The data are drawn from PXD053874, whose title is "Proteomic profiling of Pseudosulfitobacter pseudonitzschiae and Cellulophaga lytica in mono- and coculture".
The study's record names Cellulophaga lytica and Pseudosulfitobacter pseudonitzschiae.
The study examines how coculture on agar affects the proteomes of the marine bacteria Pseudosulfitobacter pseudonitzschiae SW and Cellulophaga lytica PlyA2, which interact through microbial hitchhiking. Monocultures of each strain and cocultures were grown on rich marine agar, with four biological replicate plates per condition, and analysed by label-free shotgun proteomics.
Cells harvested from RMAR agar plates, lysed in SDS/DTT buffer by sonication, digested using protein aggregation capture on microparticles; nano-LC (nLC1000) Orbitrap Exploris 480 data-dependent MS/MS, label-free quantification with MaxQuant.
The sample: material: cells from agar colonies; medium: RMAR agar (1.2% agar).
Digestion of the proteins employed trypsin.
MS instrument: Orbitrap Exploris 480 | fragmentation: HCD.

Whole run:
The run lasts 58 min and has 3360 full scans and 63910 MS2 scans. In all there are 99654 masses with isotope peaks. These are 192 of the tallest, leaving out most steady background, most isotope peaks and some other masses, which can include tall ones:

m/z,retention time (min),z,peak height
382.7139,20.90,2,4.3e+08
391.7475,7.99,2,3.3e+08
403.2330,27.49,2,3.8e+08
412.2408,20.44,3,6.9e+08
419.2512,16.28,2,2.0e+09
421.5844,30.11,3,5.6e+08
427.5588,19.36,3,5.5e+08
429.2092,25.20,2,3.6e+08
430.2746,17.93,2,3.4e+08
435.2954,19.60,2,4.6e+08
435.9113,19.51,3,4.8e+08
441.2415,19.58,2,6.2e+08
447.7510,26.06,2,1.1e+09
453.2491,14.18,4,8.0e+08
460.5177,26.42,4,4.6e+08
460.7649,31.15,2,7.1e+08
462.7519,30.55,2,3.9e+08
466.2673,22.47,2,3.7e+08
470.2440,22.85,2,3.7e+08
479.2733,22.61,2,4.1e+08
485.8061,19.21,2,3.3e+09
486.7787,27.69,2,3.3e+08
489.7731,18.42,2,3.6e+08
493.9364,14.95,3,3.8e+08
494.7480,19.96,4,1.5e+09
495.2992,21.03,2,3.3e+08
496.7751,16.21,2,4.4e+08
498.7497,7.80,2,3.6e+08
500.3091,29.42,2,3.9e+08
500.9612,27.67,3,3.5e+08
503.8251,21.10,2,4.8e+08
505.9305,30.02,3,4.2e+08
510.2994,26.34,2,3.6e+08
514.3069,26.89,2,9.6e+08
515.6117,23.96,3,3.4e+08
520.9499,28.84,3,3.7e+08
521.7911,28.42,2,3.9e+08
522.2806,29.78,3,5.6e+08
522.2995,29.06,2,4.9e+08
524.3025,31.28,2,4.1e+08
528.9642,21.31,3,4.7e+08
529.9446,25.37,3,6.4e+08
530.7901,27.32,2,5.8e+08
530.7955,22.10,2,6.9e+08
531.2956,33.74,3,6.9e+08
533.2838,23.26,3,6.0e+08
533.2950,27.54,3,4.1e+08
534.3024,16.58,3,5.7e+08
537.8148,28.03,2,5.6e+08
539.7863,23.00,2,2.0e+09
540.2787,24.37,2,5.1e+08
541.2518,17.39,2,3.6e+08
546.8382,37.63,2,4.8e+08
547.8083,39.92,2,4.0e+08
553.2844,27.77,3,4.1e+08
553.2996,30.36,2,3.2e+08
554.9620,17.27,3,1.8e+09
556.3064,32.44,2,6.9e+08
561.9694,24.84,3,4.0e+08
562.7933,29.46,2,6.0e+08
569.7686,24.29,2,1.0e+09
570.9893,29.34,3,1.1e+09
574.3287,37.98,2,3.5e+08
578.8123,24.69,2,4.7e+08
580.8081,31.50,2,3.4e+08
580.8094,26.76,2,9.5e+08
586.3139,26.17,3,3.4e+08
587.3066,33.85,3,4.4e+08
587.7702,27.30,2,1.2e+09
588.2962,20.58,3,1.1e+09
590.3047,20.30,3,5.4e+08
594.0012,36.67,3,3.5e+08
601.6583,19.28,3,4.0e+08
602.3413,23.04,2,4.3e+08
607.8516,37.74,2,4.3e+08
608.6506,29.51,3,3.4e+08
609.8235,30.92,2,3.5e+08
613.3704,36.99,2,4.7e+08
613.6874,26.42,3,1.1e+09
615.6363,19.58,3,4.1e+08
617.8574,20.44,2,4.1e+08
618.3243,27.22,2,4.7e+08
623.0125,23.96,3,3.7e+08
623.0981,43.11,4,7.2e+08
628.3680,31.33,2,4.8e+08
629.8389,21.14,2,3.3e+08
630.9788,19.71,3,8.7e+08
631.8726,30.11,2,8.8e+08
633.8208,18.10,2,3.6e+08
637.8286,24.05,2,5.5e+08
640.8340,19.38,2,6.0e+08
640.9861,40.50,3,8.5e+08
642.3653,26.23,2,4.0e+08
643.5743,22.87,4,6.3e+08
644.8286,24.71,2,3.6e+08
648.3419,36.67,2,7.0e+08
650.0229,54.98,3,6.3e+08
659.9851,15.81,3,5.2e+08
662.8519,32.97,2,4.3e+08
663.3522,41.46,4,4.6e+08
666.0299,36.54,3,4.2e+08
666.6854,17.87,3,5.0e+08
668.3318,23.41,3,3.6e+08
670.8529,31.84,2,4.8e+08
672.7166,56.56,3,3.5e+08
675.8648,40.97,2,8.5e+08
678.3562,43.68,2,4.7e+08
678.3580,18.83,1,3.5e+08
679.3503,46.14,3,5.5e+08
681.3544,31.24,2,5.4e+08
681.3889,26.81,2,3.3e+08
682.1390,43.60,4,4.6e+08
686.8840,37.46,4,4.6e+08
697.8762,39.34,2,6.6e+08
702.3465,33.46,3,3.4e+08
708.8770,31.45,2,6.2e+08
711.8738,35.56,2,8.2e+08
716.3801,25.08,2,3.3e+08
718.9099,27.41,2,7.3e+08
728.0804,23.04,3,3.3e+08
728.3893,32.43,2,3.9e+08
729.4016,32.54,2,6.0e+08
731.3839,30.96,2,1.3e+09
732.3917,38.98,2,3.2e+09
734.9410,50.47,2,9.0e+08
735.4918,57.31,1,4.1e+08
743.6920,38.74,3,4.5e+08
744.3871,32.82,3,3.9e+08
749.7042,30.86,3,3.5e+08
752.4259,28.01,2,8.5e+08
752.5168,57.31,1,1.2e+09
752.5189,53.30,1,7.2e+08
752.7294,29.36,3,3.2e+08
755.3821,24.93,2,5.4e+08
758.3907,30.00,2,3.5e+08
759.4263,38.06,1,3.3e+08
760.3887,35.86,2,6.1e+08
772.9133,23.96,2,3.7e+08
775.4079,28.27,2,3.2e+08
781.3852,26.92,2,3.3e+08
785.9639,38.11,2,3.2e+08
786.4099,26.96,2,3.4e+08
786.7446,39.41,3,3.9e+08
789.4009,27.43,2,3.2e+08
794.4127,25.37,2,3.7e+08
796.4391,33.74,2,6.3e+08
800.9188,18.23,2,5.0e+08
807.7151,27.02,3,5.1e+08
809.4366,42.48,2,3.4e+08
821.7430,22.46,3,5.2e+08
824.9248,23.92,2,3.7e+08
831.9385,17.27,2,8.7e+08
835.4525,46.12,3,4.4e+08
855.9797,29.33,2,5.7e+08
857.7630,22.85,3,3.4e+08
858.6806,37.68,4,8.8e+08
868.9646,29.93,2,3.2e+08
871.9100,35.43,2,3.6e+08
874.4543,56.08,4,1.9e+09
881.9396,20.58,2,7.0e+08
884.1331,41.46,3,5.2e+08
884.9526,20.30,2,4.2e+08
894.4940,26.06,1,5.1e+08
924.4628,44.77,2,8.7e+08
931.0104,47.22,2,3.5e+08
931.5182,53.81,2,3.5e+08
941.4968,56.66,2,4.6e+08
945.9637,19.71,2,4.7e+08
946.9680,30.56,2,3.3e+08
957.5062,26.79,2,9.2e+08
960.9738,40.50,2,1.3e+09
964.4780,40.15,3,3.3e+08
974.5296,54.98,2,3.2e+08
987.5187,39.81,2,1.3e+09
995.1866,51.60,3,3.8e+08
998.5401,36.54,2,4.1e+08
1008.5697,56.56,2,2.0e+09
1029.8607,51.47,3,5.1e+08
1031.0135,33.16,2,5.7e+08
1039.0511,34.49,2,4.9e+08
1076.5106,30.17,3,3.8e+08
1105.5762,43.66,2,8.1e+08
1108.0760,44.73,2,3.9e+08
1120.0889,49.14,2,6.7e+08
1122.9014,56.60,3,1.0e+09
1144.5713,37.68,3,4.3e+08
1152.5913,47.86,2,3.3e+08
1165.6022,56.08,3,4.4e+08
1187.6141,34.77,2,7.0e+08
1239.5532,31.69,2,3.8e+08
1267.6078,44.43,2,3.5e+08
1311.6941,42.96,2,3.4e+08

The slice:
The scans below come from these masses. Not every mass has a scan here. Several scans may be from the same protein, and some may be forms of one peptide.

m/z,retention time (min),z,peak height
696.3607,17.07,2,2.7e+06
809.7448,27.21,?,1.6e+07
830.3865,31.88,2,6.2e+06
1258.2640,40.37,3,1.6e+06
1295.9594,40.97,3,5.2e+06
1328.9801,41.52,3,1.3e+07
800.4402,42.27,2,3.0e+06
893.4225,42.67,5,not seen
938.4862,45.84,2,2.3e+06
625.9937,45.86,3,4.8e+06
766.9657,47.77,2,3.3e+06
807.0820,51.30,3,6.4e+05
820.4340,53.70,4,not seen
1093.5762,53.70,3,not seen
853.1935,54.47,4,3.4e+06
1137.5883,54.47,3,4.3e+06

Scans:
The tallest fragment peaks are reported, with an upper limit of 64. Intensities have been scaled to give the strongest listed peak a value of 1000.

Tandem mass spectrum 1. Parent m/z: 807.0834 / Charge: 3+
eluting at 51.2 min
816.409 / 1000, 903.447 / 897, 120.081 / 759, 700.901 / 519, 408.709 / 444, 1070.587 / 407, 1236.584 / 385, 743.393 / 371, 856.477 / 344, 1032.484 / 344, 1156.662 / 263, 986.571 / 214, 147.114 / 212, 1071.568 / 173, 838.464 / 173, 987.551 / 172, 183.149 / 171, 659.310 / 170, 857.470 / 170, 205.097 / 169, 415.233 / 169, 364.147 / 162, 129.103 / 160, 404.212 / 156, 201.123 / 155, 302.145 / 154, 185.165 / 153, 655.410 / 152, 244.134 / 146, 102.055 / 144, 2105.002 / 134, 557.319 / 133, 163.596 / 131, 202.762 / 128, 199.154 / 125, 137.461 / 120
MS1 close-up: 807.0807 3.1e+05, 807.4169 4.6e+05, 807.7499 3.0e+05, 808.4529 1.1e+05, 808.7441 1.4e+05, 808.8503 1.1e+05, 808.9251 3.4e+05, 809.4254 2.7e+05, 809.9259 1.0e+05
Proposed peptide: DKSLLDAIVDLGFESPSEVQEK
Reliability: 99%
Interpreted peaks: 102.055 is immonium E, 120.081 is immonium F, 129.103 is y1-H2O, 147.114 is y1, 201.123 is int. SL, 205.097 is int. GF, 244.134 is b2, 404.212 is y3, 408.709 is y7++, 557.319 is b5, 743.393 is b7, 816.409 is y7, 838.464 is b8-H2O, 856.477 is b8, 903.447 is y8, 1032.484 is y9, 1070.587 is b10, 1236.584 is y11

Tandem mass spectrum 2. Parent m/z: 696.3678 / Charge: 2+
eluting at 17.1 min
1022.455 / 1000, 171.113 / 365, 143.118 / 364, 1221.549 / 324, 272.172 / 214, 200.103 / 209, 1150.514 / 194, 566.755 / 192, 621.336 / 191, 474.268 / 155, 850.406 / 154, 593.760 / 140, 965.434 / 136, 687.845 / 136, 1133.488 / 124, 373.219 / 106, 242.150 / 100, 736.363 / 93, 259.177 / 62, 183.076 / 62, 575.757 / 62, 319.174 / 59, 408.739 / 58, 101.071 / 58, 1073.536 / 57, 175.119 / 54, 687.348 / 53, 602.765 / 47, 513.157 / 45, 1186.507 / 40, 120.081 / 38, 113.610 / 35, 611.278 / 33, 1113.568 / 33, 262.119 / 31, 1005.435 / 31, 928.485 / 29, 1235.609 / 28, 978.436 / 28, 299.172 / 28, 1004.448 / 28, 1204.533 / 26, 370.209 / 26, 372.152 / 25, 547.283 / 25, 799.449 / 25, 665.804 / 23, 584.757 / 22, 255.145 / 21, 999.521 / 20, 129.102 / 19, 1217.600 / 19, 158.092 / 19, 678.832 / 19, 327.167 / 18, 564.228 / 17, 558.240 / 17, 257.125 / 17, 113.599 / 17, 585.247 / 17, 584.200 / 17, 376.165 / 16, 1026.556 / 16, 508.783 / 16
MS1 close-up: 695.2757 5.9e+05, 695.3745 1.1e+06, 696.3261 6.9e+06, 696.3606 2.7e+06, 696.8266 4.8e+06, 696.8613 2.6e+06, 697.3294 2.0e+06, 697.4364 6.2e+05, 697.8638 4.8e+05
Proposed peptide: unknown
Part of the spectrum fits: AVAQGDNDFTTPR [z=2] - 171.113 is b2, 175.119 is y1, 242.150 is b3, 272.172 is y2, 370.209 is b4, 373.219 is y3, 474.268 is y4, 621.336 is y5, 736.363 is y6, 850.406 is y7, 965.434 is y8, 1022.455 is y9, 1150.514 is y10, 1221.549 is y11

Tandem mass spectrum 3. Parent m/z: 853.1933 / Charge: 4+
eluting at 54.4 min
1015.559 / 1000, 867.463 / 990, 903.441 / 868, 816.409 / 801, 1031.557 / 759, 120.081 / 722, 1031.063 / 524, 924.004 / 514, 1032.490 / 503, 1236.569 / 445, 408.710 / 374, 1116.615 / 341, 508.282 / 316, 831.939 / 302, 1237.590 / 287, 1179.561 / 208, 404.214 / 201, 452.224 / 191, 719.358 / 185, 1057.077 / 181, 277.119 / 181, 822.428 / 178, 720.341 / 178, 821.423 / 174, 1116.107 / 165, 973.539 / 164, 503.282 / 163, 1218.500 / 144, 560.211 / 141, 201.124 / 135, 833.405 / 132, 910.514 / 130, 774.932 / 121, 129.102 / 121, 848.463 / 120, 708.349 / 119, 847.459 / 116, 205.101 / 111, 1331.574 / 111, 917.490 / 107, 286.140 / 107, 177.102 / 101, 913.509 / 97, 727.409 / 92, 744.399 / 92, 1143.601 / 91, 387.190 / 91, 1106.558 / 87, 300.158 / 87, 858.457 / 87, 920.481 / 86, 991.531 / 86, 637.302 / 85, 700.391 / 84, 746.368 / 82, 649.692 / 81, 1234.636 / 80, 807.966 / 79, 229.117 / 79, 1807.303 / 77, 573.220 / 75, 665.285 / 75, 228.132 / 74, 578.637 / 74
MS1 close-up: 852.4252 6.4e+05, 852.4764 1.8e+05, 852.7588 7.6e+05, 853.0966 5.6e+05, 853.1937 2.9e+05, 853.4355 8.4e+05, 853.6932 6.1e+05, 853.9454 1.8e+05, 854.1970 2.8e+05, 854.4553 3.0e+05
Against scan 1, the neutral mass is about 990.52 Da heavier. The peaks in common include scan 1's y3, y7, y7++, y8, y9 and y11. Moved by the same mass: that scan's b2 to 1234.636 (b11 here).
Proposed peptide: MTKFEALGLDKSLLDAIVDLGFESPSEVQEK
Reliability: 99%
Interpreted peaks: 120.081 is immonium F, 129.102 is y1-H2O, 201.124 is int. SL, 205.101 is a2, 228.132 is int. VQ, 229.117 is int. LD, 277.119 is int. FE, 286.140 is int. GLD, 300.158 is int. LDA, 387.190 is y3-NH3, 404.214 is y3, 408.710 is y7++, 452.224 is y8++, 503.282 is y4, 578.637 is b16+++, 637.302 is b5, 708.349 is b6, 719.358 is y6, 744.399 is b21+++, 816.409 is y7, 821.423 is b7, 822.428 is b7 isotope, 831.939 is b15++, 858.457 is b16-H2O++, 867.463 is b16++, 903.441 is y8, 924.004 is b17++, 973.539 is b18++, 991.531 is b9, 1031.063 is b19++, 1031.557 is b19++ isotope, 1032.490 is y9, 1106.558 is b10, 1116.107 is b21++, 1116.615 is b21++ isotope, 1143.601 is y21-H2O++, 1179.561 is y10, 1234.636 is b11, 1236.569 is y11

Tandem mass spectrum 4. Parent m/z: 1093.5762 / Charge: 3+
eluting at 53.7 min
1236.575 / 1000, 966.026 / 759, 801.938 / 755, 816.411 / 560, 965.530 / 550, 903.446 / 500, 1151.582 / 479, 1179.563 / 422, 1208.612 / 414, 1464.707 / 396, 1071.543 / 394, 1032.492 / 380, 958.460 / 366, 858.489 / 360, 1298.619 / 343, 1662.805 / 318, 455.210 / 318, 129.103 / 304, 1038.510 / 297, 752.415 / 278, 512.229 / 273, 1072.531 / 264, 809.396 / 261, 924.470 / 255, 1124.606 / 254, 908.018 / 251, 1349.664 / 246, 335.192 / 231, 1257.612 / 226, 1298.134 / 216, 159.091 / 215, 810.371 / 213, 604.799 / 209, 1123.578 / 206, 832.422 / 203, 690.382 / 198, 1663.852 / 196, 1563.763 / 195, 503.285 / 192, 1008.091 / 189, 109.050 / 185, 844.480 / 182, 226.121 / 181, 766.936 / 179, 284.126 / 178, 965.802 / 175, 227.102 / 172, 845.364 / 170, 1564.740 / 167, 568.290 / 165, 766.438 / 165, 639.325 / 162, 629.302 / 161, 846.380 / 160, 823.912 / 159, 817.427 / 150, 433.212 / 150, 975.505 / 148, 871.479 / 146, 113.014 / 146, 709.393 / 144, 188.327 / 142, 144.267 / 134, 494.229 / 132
Relative to scan 3, this peptide measures about 131.04 Da lighter. Recurring here: scan 3's y4, y7, y8, y9, y10 and y11. Moved by the same mass, divided by the ion's charge: that scan's b7 to 690.382 (b6 here), b10 to 975.505 (b9 here), b16++ to 801.938 (b15++ here), b17++ to 858.489 (b16++ here), b18++ to 908.018 (b17++ here).
Proposed peptide: TKFEALGLDKSLLDAIVDLGFESPSEVQEK
Reliability: 90%
Interpreted peaks: 129.103 is y1-H2O, 433.212 is int. DLGF, 503.285 is y4, 690.382 is b6, 801.938 is b15++, 816.411 is y7, 858.489 is b16++, 903.446 is y8, 908.018 is b17++, 965.530 is b18++, 966.026 is b18++ isotope, 975.505 is b9, 1032.492 is y9, 1179.563 is y10, 1236.575 is y11, 1349.664 is y12, 1464.707 is y13, 1563.763 is y14

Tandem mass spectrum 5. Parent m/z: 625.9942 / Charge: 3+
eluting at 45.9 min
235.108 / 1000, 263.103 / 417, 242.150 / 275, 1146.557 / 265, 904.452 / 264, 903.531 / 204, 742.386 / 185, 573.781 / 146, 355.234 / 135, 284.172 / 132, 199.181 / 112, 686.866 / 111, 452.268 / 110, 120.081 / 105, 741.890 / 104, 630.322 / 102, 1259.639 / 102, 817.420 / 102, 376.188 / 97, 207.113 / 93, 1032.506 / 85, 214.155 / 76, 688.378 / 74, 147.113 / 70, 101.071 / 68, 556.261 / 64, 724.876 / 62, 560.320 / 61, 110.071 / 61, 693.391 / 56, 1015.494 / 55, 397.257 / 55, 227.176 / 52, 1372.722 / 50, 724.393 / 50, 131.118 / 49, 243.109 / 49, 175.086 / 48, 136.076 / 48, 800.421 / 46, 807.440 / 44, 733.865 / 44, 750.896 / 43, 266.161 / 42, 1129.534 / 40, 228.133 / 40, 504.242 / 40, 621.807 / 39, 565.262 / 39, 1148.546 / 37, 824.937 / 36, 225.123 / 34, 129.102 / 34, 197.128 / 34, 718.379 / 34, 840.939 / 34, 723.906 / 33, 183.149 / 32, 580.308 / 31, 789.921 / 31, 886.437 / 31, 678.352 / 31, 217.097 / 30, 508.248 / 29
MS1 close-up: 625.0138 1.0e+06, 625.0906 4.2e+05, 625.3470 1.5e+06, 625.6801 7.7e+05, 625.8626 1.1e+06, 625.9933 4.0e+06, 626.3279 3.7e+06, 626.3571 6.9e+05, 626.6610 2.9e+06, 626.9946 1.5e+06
Proposed peptide: DFLQLINQSEQYLHK
Reliability: 99%
Interpreted peaks: 101.071 is immonium Q, 110.071 is immonium H, 120.081 is immonium F, 129.102 is y1-H2O, 136.076 is immonium Y, 147.113 is y1, 199.181 is int. LI-CO, 214.155 is int. LQ-CO, 227.176 is int. LI, 228.133 is int. IN, 235.108 is a2, 242.150 is int. LQ, 243.109 is int. NQ, 263.103 is b2, 266.161 is y2-H2O, 284.172 is y2, 355.234 is int. LQL, 376.188 is b3, 397.257 is y3, 504.242 is b4, 508.248 is y8-NH3++, 560.320 is y4, 565.262 is y9-NH3++, 573.781 is y9++, 621.807 is y10-NH3++, 630.322 is y10++, 678.352 is y11-NH3++, 686.866 is y11++, 688.378 is y5, 741.890 is y12-H2O++, 742.386 is y12-NH3++, 750.896 is y12++, 807.440 is y13++, 817.420 is y6, 886.437 is y7-H2O, 904.452 is y7, 1015.494 is y8-NH3, 1032.506 is y8, 1129.534 is y9-NH3, 1146.557 is y9, 1259.639 is y10, 1372.722 is y11

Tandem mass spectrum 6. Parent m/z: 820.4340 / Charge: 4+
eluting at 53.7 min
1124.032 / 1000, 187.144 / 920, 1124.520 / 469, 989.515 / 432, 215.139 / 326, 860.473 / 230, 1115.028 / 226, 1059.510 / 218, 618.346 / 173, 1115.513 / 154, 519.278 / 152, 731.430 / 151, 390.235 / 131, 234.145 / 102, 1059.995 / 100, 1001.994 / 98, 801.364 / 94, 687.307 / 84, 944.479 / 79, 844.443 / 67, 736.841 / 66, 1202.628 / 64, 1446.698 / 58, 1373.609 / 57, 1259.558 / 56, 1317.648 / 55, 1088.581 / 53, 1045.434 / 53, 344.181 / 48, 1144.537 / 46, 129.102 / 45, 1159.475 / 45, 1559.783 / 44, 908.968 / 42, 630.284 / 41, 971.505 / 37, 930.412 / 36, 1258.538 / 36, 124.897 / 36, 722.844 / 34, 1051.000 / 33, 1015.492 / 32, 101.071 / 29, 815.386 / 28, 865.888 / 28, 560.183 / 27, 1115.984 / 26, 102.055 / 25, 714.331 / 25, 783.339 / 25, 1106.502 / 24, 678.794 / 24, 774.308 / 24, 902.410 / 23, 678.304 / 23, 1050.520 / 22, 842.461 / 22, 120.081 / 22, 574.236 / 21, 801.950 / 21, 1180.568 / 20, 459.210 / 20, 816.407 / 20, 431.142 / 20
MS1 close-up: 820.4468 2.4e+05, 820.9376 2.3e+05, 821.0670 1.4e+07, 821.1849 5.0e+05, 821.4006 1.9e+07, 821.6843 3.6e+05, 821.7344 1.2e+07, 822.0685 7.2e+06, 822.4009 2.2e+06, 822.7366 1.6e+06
Compared with scan 3, the neutral mass is about 131.04 Da lighter. Shared peaks include that scan's y7. Shifted by that mass, divided by the ion's charge: that scan's b9 to 860.473 (b8 here), b16++ to 801.950 (b15++ here).
Proposed peptide: TKFEALGLDKSLLDAIVDLGFESPSEVQEK
Reliability: 60%
Interpreted peaks: 101.071 is immonium Q, 102.055 is immonium E, 120.081 is immonium F, 129.102 is y1-H2O, 801.950 is b15++, 816.407 is y7, 842.461 is b8-H2O, 860.473 is b8, 1446.698 is y13-H2O

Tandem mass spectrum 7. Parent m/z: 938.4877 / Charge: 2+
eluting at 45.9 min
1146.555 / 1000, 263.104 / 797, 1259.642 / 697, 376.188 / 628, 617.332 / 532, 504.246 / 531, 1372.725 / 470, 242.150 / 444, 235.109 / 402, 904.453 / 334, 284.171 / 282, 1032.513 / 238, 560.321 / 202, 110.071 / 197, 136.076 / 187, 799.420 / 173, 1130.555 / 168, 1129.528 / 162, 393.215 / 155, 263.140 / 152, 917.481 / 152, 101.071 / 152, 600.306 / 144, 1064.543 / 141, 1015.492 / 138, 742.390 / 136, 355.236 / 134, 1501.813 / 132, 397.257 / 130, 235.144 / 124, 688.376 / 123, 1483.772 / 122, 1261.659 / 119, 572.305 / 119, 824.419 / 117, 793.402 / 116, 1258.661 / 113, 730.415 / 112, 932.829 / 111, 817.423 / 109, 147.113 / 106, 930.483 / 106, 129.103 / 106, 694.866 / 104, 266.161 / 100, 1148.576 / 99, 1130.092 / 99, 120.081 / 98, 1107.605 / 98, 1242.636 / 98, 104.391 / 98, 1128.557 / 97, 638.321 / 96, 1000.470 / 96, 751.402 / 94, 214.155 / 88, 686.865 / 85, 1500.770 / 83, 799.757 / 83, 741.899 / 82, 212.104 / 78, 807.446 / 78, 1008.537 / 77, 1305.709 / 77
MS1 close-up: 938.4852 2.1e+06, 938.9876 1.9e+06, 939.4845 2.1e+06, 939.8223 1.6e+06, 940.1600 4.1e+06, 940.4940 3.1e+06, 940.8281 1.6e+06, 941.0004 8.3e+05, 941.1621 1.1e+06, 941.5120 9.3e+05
Same neutral mass as scan 5, in a different charge state and at about the same time. Shared peaks include scan 5's y6, y7, y8, y9, y10, y11, y11++ and y13++.
Proposed peptide: DFLQLINQSEQYLHK
Reliability: 99%
Interpreted peaks: 101.071 is immonium Q, 110.071 is immonium H, 120.081 is immonium F, 129.103 is y1-H2O, 136.076 is immonium Y, 147.113 is y1, 214.155 is int. LQ-CO, 235.109 is a2, 242.150 is int. LQ, 263.104 is b2, 266.161 is y2-H2O, 284.171 is y2, 355.236 is int. LQL, 376.188 is b3, 397.257 is y3, 504.246 is b4, 560.321 is y4, 600.306 is b5-NH3, 617.332 is b5, 686.865 is y11++, 688.376 is y5, 730.415 is b6, 742.390 is y12-NH3++, 799.420 is y6-H2O, 807.446 is y13++, 817.423 is y6, 904.453 is y7, 1015.492 is y8-NH3, 1032.513 is y8, 1128.557 is y9-H2O, 1129.528 is y9-NH3, 1146.555 is y9, 1259.642 is y10, 1372.725 is y11, 1483.772 is y12-NH3, 1500.770 is y12

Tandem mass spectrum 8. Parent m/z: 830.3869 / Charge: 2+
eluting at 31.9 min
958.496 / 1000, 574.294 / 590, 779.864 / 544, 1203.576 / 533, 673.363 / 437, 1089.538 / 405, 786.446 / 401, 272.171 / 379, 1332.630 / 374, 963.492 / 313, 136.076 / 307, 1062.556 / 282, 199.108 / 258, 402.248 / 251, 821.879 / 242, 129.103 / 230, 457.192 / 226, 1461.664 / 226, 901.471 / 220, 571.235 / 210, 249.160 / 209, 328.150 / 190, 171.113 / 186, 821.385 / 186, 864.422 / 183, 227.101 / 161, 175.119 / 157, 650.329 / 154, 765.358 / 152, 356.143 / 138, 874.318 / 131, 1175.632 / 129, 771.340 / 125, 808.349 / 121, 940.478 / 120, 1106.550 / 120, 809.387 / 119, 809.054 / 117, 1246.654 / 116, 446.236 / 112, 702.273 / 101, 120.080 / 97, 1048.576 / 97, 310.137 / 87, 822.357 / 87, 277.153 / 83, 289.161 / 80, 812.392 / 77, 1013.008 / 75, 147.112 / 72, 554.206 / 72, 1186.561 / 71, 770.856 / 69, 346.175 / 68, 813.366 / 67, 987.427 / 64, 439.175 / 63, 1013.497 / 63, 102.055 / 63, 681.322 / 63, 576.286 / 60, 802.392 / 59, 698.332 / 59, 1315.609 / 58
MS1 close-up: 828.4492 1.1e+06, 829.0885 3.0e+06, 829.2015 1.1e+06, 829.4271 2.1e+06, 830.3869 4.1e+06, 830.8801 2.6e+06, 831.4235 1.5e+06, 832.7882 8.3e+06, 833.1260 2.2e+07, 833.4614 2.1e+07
Proposed peptide: unidentified

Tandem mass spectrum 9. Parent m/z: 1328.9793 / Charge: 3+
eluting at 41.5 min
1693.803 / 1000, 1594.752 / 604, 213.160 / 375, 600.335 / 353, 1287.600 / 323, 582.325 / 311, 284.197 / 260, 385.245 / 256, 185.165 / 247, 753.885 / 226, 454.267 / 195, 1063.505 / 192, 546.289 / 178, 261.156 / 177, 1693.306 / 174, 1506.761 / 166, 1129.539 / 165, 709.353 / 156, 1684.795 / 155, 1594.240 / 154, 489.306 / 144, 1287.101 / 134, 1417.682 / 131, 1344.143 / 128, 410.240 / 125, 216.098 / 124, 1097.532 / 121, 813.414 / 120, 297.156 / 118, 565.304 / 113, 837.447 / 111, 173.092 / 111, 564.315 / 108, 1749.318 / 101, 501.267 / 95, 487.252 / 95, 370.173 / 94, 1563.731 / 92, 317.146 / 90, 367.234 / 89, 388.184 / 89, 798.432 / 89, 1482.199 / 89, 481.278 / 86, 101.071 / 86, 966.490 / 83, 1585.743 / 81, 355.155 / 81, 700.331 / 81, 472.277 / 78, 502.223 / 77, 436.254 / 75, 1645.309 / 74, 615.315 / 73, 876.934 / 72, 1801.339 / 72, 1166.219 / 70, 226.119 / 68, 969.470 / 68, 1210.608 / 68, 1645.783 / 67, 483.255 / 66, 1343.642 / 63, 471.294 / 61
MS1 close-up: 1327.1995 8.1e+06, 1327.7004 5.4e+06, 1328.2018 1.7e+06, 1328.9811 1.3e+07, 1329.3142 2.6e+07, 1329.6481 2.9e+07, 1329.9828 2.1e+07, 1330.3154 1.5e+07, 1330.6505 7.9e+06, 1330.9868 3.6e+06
Proposed peptide: VLATSQPTPQEFIGTNDTFGESGTPAQLMEKYGLDNK
Reliability: 90%
Interpreted peaks: 101.071 is immonium Q, 173.092 is int. AT, 185.165 is a2, 213.160 is b2, 216.098 is int. SQ, 226.119 is int. QP, 261.156 is y2, 284.197 is b3, 297.156 is int. PAQ, 317.146 is int. TSQ, 367.234 is b4-H2O, 385.245 is b4, 388.184 is int. ATSQ, 410.240 is int. PAQL, 454.267 is b5-H2O, 472.277 is b5, 546.289 is y5, 582.325 is b6-H2O, 600.335 is b6, 615.315 is int. PQEFI, 700.331 is int. PTPQEF, 709.353 is y6, 753.885 is y13++, 798.432 is b8, 837.447 is y7, 966.490 is y8, 969.470 is y18++, 1097.532 is y9, 1210.608 is y10, 1287.101 is y24++, 1287.600 is y24++ isotope, 1343.642 is y25++, 1344.143 is y25++ isotope, 1506.761 is y13, 1585.743 is y29-NH3++, 1594.240 is y29++, 1684.795 is y31-NH3++, 1693.306 is y31++

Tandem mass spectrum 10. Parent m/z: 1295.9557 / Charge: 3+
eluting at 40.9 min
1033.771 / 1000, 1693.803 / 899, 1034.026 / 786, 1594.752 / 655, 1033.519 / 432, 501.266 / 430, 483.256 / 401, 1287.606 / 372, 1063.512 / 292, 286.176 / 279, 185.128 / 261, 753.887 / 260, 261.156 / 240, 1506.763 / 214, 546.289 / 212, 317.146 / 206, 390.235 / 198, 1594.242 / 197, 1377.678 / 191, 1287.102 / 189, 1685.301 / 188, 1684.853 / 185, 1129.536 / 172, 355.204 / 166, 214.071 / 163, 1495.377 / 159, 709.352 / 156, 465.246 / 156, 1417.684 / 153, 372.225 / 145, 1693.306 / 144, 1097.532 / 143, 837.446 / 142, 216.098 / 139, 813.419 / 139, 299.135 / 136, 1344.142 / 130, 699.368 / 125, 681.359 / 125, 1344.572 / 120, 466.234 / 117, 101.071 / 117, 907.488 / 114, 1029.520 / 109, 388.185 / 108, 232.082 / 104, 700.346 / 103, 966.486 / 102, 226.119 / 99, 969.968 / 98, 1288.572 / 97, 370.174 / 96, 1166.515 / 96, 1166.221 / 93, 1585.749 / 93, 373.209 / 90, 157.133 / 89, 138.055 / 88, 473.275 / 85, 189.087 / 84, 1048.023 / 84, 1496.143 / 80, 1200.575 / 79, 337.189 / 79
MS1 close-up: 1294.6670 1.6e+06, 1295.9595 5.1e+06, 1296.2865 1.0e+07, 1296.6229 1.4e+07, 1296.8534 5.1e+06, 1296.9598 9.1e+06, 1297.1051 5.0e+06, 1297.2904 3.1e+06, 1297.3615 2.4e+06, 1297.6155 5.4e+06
Compared with scan 9, this peptide measures about 99.07 Da lighter. Shared peaks include that scan's y7, y8, y9, y13, y13++, y24++, y29++ and y31++. Moved by the same mass: scan 9's b3 to 185.128 (b2 here), b4 to 286.176 (b3 here), b5 to 373.209 (b4 here), b6 to 501.266 (b5 here), b8 to 699.368 (b7 here).
Proposed peptide: LATSQPTPQEFIGTNDTFGESGTPAQLMEKYGLDNK
Reliability: 90%
Interpreted peaks: 101.071 is immonium Q, 157.133 is a2, 185.128 is b2, 261.156 is y2, 286.176 is b3, 299.135 is int. TSQ-H2O, 317.146 is int. TSQ, 373.209 is b4, 388.185 is int. ATSQ, 473.275 is a5, 483.256 is b5-H2O, 501.266 is b5, 546.289 is y5, 681.359 is b7-H2O, 699.368 is b7, 709.352 is y6, 753.887 is y13++, 837.446 is y7, 966.486 is y8, 1097.532 is y9, 1287.102 is y24++, 1287.606 is y24++ isotope, 1506.763 is y13, 1585.749 is y29-NH3++, 1594.242 is y29++, 1594.752 is y29++ isotope, 1693.306 is y31++

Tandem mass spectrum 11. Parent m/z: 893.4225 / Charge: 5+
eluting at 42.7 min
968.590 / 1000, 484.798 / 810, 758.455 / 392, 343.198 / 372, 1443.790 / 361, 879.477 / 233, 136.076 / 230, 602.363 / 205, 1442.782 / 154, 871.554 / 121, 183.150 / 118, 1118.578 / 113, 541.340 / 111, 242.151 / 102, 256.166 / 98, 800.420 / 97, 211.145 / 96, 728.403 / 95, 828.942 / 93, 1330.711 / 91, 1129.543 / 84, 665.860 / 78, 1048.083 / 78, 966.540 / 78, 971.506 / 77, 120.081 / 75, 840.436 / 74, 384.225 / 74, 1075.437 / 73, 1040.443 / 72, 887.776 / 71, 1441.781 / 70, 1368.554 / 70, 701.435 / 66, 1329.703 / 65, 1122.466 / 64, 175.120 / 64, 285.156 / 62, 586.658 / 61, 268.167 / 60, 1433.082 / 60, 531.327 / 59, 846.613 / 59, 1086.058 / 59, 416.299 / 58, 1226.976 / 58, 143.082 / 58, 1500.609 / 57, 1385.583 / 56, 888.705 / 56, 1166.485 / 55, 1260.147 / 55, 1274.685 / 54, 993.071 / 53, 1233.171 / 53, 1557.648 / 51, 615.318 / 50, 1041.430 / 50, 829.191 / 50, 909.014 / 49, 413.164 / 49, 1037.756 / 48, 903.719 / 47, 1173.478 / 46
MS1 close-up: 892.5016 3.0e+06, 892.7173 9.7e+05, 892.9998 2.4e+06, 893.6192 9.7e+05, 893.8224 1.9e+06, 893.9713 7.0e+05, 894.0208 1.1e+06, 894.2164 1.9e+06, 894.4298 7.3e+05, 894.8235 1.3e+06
Proposed peptide: not identified

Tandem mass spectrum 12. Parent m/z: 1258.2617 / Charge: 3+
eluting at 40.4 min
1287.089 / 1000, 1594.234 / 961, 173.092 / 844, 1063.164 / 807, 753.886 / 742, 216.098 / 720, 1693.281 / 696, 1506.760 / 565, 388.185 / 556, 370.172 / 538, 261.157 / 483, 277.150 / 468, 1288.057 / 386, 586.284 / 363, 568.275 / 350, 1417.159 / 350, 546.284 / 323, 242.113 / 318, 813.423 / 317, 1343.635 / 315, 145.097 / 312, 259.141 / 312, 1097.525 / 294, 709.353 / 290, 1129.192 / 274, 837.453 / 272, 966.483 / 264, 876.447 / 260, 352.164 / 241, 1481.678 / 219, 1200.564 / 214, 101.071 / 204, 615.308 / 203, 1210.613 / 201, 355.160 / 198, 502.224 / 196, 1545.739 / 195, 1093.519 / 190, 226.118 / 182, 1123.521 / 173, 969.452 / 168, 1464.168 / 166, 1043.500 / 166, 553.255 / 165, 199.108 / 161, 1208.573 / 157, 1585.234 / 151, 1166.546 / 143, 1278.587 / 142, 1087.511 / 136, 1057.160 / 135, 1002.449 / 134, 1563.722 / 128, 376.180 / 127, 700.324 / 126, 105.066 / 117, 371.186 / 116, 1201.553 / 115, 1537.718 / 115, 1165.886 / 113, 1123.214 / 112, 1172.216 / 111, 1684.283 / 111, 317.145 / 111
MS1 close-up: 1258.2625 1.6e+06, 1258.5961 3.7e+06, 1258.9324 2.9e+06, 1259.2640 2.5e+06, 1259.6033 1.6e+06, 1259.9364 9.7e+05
Compared with scan 10, this peptide measures about 113.08 Da lighter. Recurring here: that scan's y7, y8, y9, y13, y13++, y24++, y29++ and y31++. Shifted by that mass: that scan's b3 to 173.092 (b2 here), b5 to 388.185 (b4 here), b7 to 586.284 (b6 here).
Proposed peptide: ATSQPTPQEFIGTNDTFGESGTPAQLMEKYGLDNK
Reliability: 99%
Interpreted peaks: 101.071 is immonium Q, 145.097 is a2, 173.092 is b2, 199.108 is int. PT, 216.098 is int. SQ, 226.118 is int. QP, 242.113 is b3-H2O, 261.157 is y2, 317.145 is int. TSQ, 355.160 is int. PQE, 370.172 is b4-H2O, 376.180 is y3, 388.185 is b4, 546.284 is y5, 568.275 is b6-H2O, 586.284 is b6, 700.324 is int. PTPQEF, 709.353 is y6, 753.886 is y13++, 837.453 is y7, 876.447 is y16++, 966.483 is y8, 969.452 is y18++, 1087.511 is b10, 1093.519 is y20++, 1097.525 is y9, 1210.613 is y10, 1278.587 is y24-NH3++, 1287.089 is y24++, 1343.635 is y25++, 1417.159 is y26++, 1481.678 is y27++, 1506.760 is y13, 1545.739 is y28++, 1585.234 is y29-H2O++, 1594.234 is y29++, 1684.283 is y31-H2O++, 1693.281 is y31++

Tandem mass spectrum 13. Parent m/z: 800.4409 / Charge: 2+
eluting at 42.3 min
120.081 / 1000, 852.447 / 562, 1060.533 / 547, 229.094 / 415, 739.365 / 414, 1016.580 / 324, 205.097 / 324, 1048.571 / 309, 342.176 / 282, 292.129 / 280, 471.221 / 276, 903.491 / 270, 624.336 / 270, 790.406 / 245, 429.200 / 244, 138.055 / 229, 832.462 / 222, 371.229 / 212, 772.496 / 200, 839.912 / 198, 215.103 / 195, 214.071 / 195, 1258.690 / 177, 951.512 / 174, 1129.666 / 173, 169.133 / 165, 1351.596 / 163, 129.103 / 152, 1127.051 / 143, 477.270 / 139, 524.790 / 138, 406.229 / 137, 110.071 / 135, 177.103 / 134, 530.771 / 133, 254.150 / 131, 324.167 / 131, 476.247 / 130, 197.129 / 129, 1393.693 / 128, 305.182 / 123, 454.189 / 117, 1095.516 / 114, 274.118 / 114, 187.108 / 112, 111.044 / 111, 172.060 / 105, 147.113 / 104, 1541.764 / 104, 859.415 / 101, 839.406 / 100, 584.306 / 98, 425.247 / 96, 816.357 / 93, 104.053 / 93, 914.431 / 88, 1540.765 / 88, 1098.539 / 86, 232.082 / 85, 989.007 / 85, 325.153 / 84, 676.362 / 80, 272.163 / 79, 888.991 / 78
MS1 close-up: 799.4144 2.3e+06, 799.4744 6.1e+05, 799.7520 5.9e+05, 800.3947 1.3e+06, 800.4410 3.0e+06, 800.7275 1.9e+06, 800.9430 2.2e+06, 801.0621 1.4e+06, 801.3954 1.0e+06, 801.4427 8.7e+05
Proposed peptide: NNLEILLNSLNTNK
Reliability: 99%
Interpreted peaks: 129.103 is y1-H2O, 147.113 is y1, 229.094 is b2, 324.167 is b3-H2O, 325.153 is b3-NH3, 342.176 is b3, 454.189 is b4-NH3, 471.221 is b4, 476.247 is y4, 584.306 is b5, 676.362 is y6, 790.406 is y7, 903.491 is y8, 1016.580 is y9, 1129.666 is y10, 1258.690 is y11

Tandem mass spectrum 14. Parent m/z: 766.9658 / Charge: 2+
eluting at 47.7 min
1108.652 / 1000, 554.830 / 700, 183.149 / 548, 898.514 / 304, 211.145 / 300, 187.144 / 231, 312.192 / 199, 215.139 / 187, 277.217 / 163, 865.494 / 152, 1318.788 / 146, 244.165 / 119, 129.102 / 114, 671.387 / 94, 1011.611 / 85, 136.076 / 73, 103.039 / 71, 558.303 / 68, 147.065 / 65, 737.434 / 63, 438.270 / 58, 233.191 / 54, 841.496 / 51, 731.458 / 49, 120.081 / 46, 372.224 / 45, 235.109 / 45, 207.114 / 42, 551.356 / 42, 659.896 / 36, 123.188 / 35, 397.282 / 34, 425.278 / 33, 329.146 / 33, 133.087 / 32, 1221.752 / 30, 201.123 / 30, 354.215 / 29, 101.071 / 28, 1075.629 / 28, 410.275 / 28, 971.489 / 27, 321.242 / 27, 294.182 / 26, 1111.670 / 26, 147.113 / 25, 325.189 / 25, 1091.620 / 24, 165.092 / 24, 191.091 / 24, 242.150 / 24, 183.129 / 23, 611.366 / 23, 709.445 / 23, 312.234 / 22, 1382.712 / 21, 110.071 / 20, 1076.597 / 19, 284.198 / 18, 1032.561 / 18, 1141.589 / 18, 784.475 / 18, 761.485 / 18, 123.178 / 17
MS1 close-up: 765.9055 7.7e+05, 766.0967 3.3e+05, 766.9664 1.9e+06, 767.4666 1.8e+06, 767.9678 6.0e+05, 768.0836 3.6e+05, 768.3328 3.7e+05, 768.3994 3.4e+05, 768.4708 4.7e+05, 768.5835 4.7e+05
Proposed peptide: TLPIPLGGILWQPK
Reliability: 99%
Interpreted peaks: 101.071 is immonium Q, 129.102 is y1-H2O, 147.113 is y1, 183.149 is int. LP-CO, 187.144 is a2, 211.145 is int. LP, 215.139 is b2, 244.165 is y2, 284.198 is a3, 294.182 is b3-H2O, 312.192 is b3, 325.189 is int. PLGG, 354.215 is y3-H2O, 372.224 is y3, 397.282 is a4, 425.278 is b4, 438.270 is int. PLGGI, 551.356 is int. PLGGIL, 554.830 is y10++, 558.303 is y4, 611.366 is y11++, 659.896 is y12++, 671.387 is y5, 784.475 is y6, 841.496 is y7, 898.514 is y8, 1091.620 is y10-NH3, 1108.652 is y10, 1318.788 is y12

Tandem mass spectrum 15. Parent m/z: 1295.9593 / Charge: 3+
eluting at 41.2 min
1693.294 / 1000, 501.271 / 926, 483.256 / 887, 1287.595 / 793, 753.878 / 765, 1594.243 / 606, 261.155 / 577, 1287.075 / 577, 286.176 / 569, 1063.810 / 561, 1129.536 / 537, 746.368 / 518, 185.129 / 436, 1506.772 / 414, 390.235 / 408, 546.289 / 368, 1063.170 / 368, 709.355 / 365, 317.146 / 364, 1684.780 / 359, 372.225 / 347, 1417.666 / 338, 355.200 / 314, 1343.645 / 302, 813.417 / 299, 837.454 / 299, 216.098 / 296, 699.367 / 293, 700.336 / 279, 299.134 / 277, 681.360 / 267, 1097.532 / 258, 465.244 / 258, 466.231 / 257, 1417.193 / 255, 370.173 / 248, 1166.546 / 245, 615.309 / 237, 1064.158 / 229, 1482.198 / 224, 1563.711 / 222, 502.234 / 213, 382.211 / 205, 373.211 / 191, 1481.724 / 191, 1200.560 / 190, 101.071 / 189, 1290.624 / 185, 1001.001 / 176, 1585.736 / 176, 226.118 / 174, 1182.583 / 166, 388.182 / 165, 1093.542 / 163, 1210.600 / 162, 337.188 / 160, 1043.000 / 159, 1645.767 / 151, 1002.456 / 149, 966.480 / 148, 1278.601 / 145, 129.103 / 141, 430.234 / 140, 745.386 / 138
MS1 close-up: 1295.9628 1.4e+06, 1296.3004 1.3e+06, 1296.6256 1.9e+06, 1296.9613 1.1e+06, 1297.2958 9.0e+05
Same precursor as scan 10 and at about the same time. The peaks in common include scan 10's y7, y8, y9, y13, y13++, y24++, y29++ and y31++.
Proposed peptide: LATSQPTPQEFIGTNDTFGESGTPAQLMEKYGLDNK
Reliability: 99%
Interpreted peaks: 101.071 is immonium Q, 129.103 is y1-H2O, 185.129 is b2, 216.098 is int. SQ, 226.118 is int. QP, 261.155 is y2, 286.176 is b3, 299.134 is int. TSQ-H2O, 317.146 is int. TSQ, 355.200 is b4-H2O, 373.211 is b4, 388.182 is int. ATSQ, 483.256 is b5-H2O, 501.271 is b5, 502.234 is int. PQEF, 546.289 is y5, 681.360 is b7-H2O, 699.367 is b7, 700.336 is int. PTPQEF, 709.355 is y6, 745.386 is y13-NH3++, 753.878 is y13++, 837.454 is y7, 966.480 is y8, 1043.000 is y19++, 1093.542 is y20++, 1097.532 is y9, 1182.583 is b11-H2O, 1210.600 is y10, 1278.601 is y24-NH3++, 1287.075 is y24++, 1343.645 is y25++, 1417.193 is y26++, 1506.772 is y13, 1585.736 is y29-NH3++, 1594.243 is y29++, 1684.780 is y31-NH3++, 1693.294 is y31++

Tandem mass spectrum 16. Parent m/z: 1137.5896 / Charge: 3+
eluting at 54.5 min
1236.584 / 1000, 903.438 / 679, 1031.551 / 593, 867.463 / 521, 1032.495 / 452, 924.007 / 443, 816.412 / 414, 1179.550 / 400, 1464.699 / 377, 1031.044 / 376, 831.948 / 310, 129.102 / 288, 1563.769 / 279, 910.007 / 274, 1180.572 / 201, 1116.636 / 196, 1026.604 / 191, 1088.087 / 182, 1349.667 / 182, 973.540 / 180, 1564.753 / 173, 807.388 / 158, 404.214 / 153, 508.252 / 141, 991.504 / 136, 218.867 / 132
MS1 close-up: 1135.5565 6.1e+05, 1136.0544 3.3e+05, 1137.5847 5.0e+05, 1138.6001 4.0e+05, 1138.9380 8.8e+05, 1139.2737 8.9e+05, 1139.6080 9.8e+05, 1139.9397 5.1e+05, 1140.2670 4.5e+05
Proposed peptide: MTKFEALGLDKSLLDAIVDLGFESPSEVQEK as its M+1 isotope
Reliability: 90%
Interpreted peaks: 129.102 is y1-H2O, 404.214 is y3, 508.252 is b4, 816.412 is y7, 831.948 is b15++, 867.463 is b16++, 903.438 is y8, 924.007 is b17++, 973.540 is b18++, 1031.044 is b19++, 1031.551 is b19++ isotope, 1032.495 is y9, 1179.550 is y10, 1236.584 is y11, 1349.667 is y12, 1464.699 is y13, 1563.769 is y14

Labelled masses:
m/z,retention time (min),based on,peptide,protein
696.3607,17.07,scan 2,unknown,-
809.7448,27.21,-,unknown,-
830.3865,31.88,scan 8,unknown,-
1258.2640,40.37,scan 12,ATSQPTPQEFIGTNDTFGESGTPAQLMEKYGLDNK,1-deoxy-D-xylulose-5-phosphate synthase (F0RIA8)
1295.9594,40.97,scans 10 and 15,LATSQPTPQEFIGTNDTFGESGTPAQLMEKYGLDNK,1-deoxy-D-xylulose-5-phosphate synthase (F0RIA8)
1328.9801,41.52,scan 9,VLATSQPTPQEFIGTNDTFGESGTPAQLMEKYGLDNK,1-deoxy-D-xylulose-5-phosphate synthase (F0RIA8)
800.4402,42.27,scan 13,NNLEILLNSLNTNK,DegT/DnrJ/EryC1/StrS aminotransferase (F0R9T6)
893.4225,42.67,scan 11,unknown,-
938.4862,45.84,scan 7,DFLQLINQSEQYLHK,DegT/DnrJ/EryC1/StrS aminotransferase (F0R9T6)
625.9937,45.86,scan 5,DFLQLINQSEQYLHK,DegT/DnrJ/EryC1/StrS aminotransferase (F0R9T6)
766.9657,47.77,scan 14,TLPIPLGGILWQPK,DegT/DnrJ/EryC1/StrS aminotransferase (F0R9T6)
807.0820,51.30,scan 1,DKSLLDAIVDLGFESPSEVQEK,RNA helicase (F0RHQ0)
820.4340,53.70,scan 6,TKFEALGLDKSLLDAIVDLGFESPSEVQEK (uncertain),"RNA helicase (F0RHQ0), if the peptide is right"
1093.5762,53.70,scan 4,TKFEALGLDKSLLDAIVDLGFESPSEVQEK,RNA helicase (F0RHQ0)
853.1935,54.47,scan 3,MTKFEALGLDKSLLDAIVDLGFESPSEVQEK,RNA helicase (F0RHQ0)
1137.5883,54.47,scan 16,MTKFEALGLDKSLLDAIVDLGFESPSEVQEK as its M+1 isotope,RNA helicase (F0RHQ0)

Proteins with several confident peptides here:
- Scans 1, 3, 4 and 16: 3 peptides of RNA helicase (Celly_0324, F0RHQ0). These scans cover residues 1-31 of its 602 residues. Scan 6 may belong here too.
- Scans 5, 7, 13 and 14: 3 peptides of DegT/DnrJ/EryC1/StrS aminotransferase (Celly_2614, F0R9T6). These scans cover residues 154-167, 208-222 and 251-264 of its 344 residues.
- Scans 9, 10, 12 and 15: 3 peptides of 1-deoxy-D-xylulose-5-phosphate synthase (Celly_0399, F0RIA8). These scans cover residues 268-304 of its 317 residues.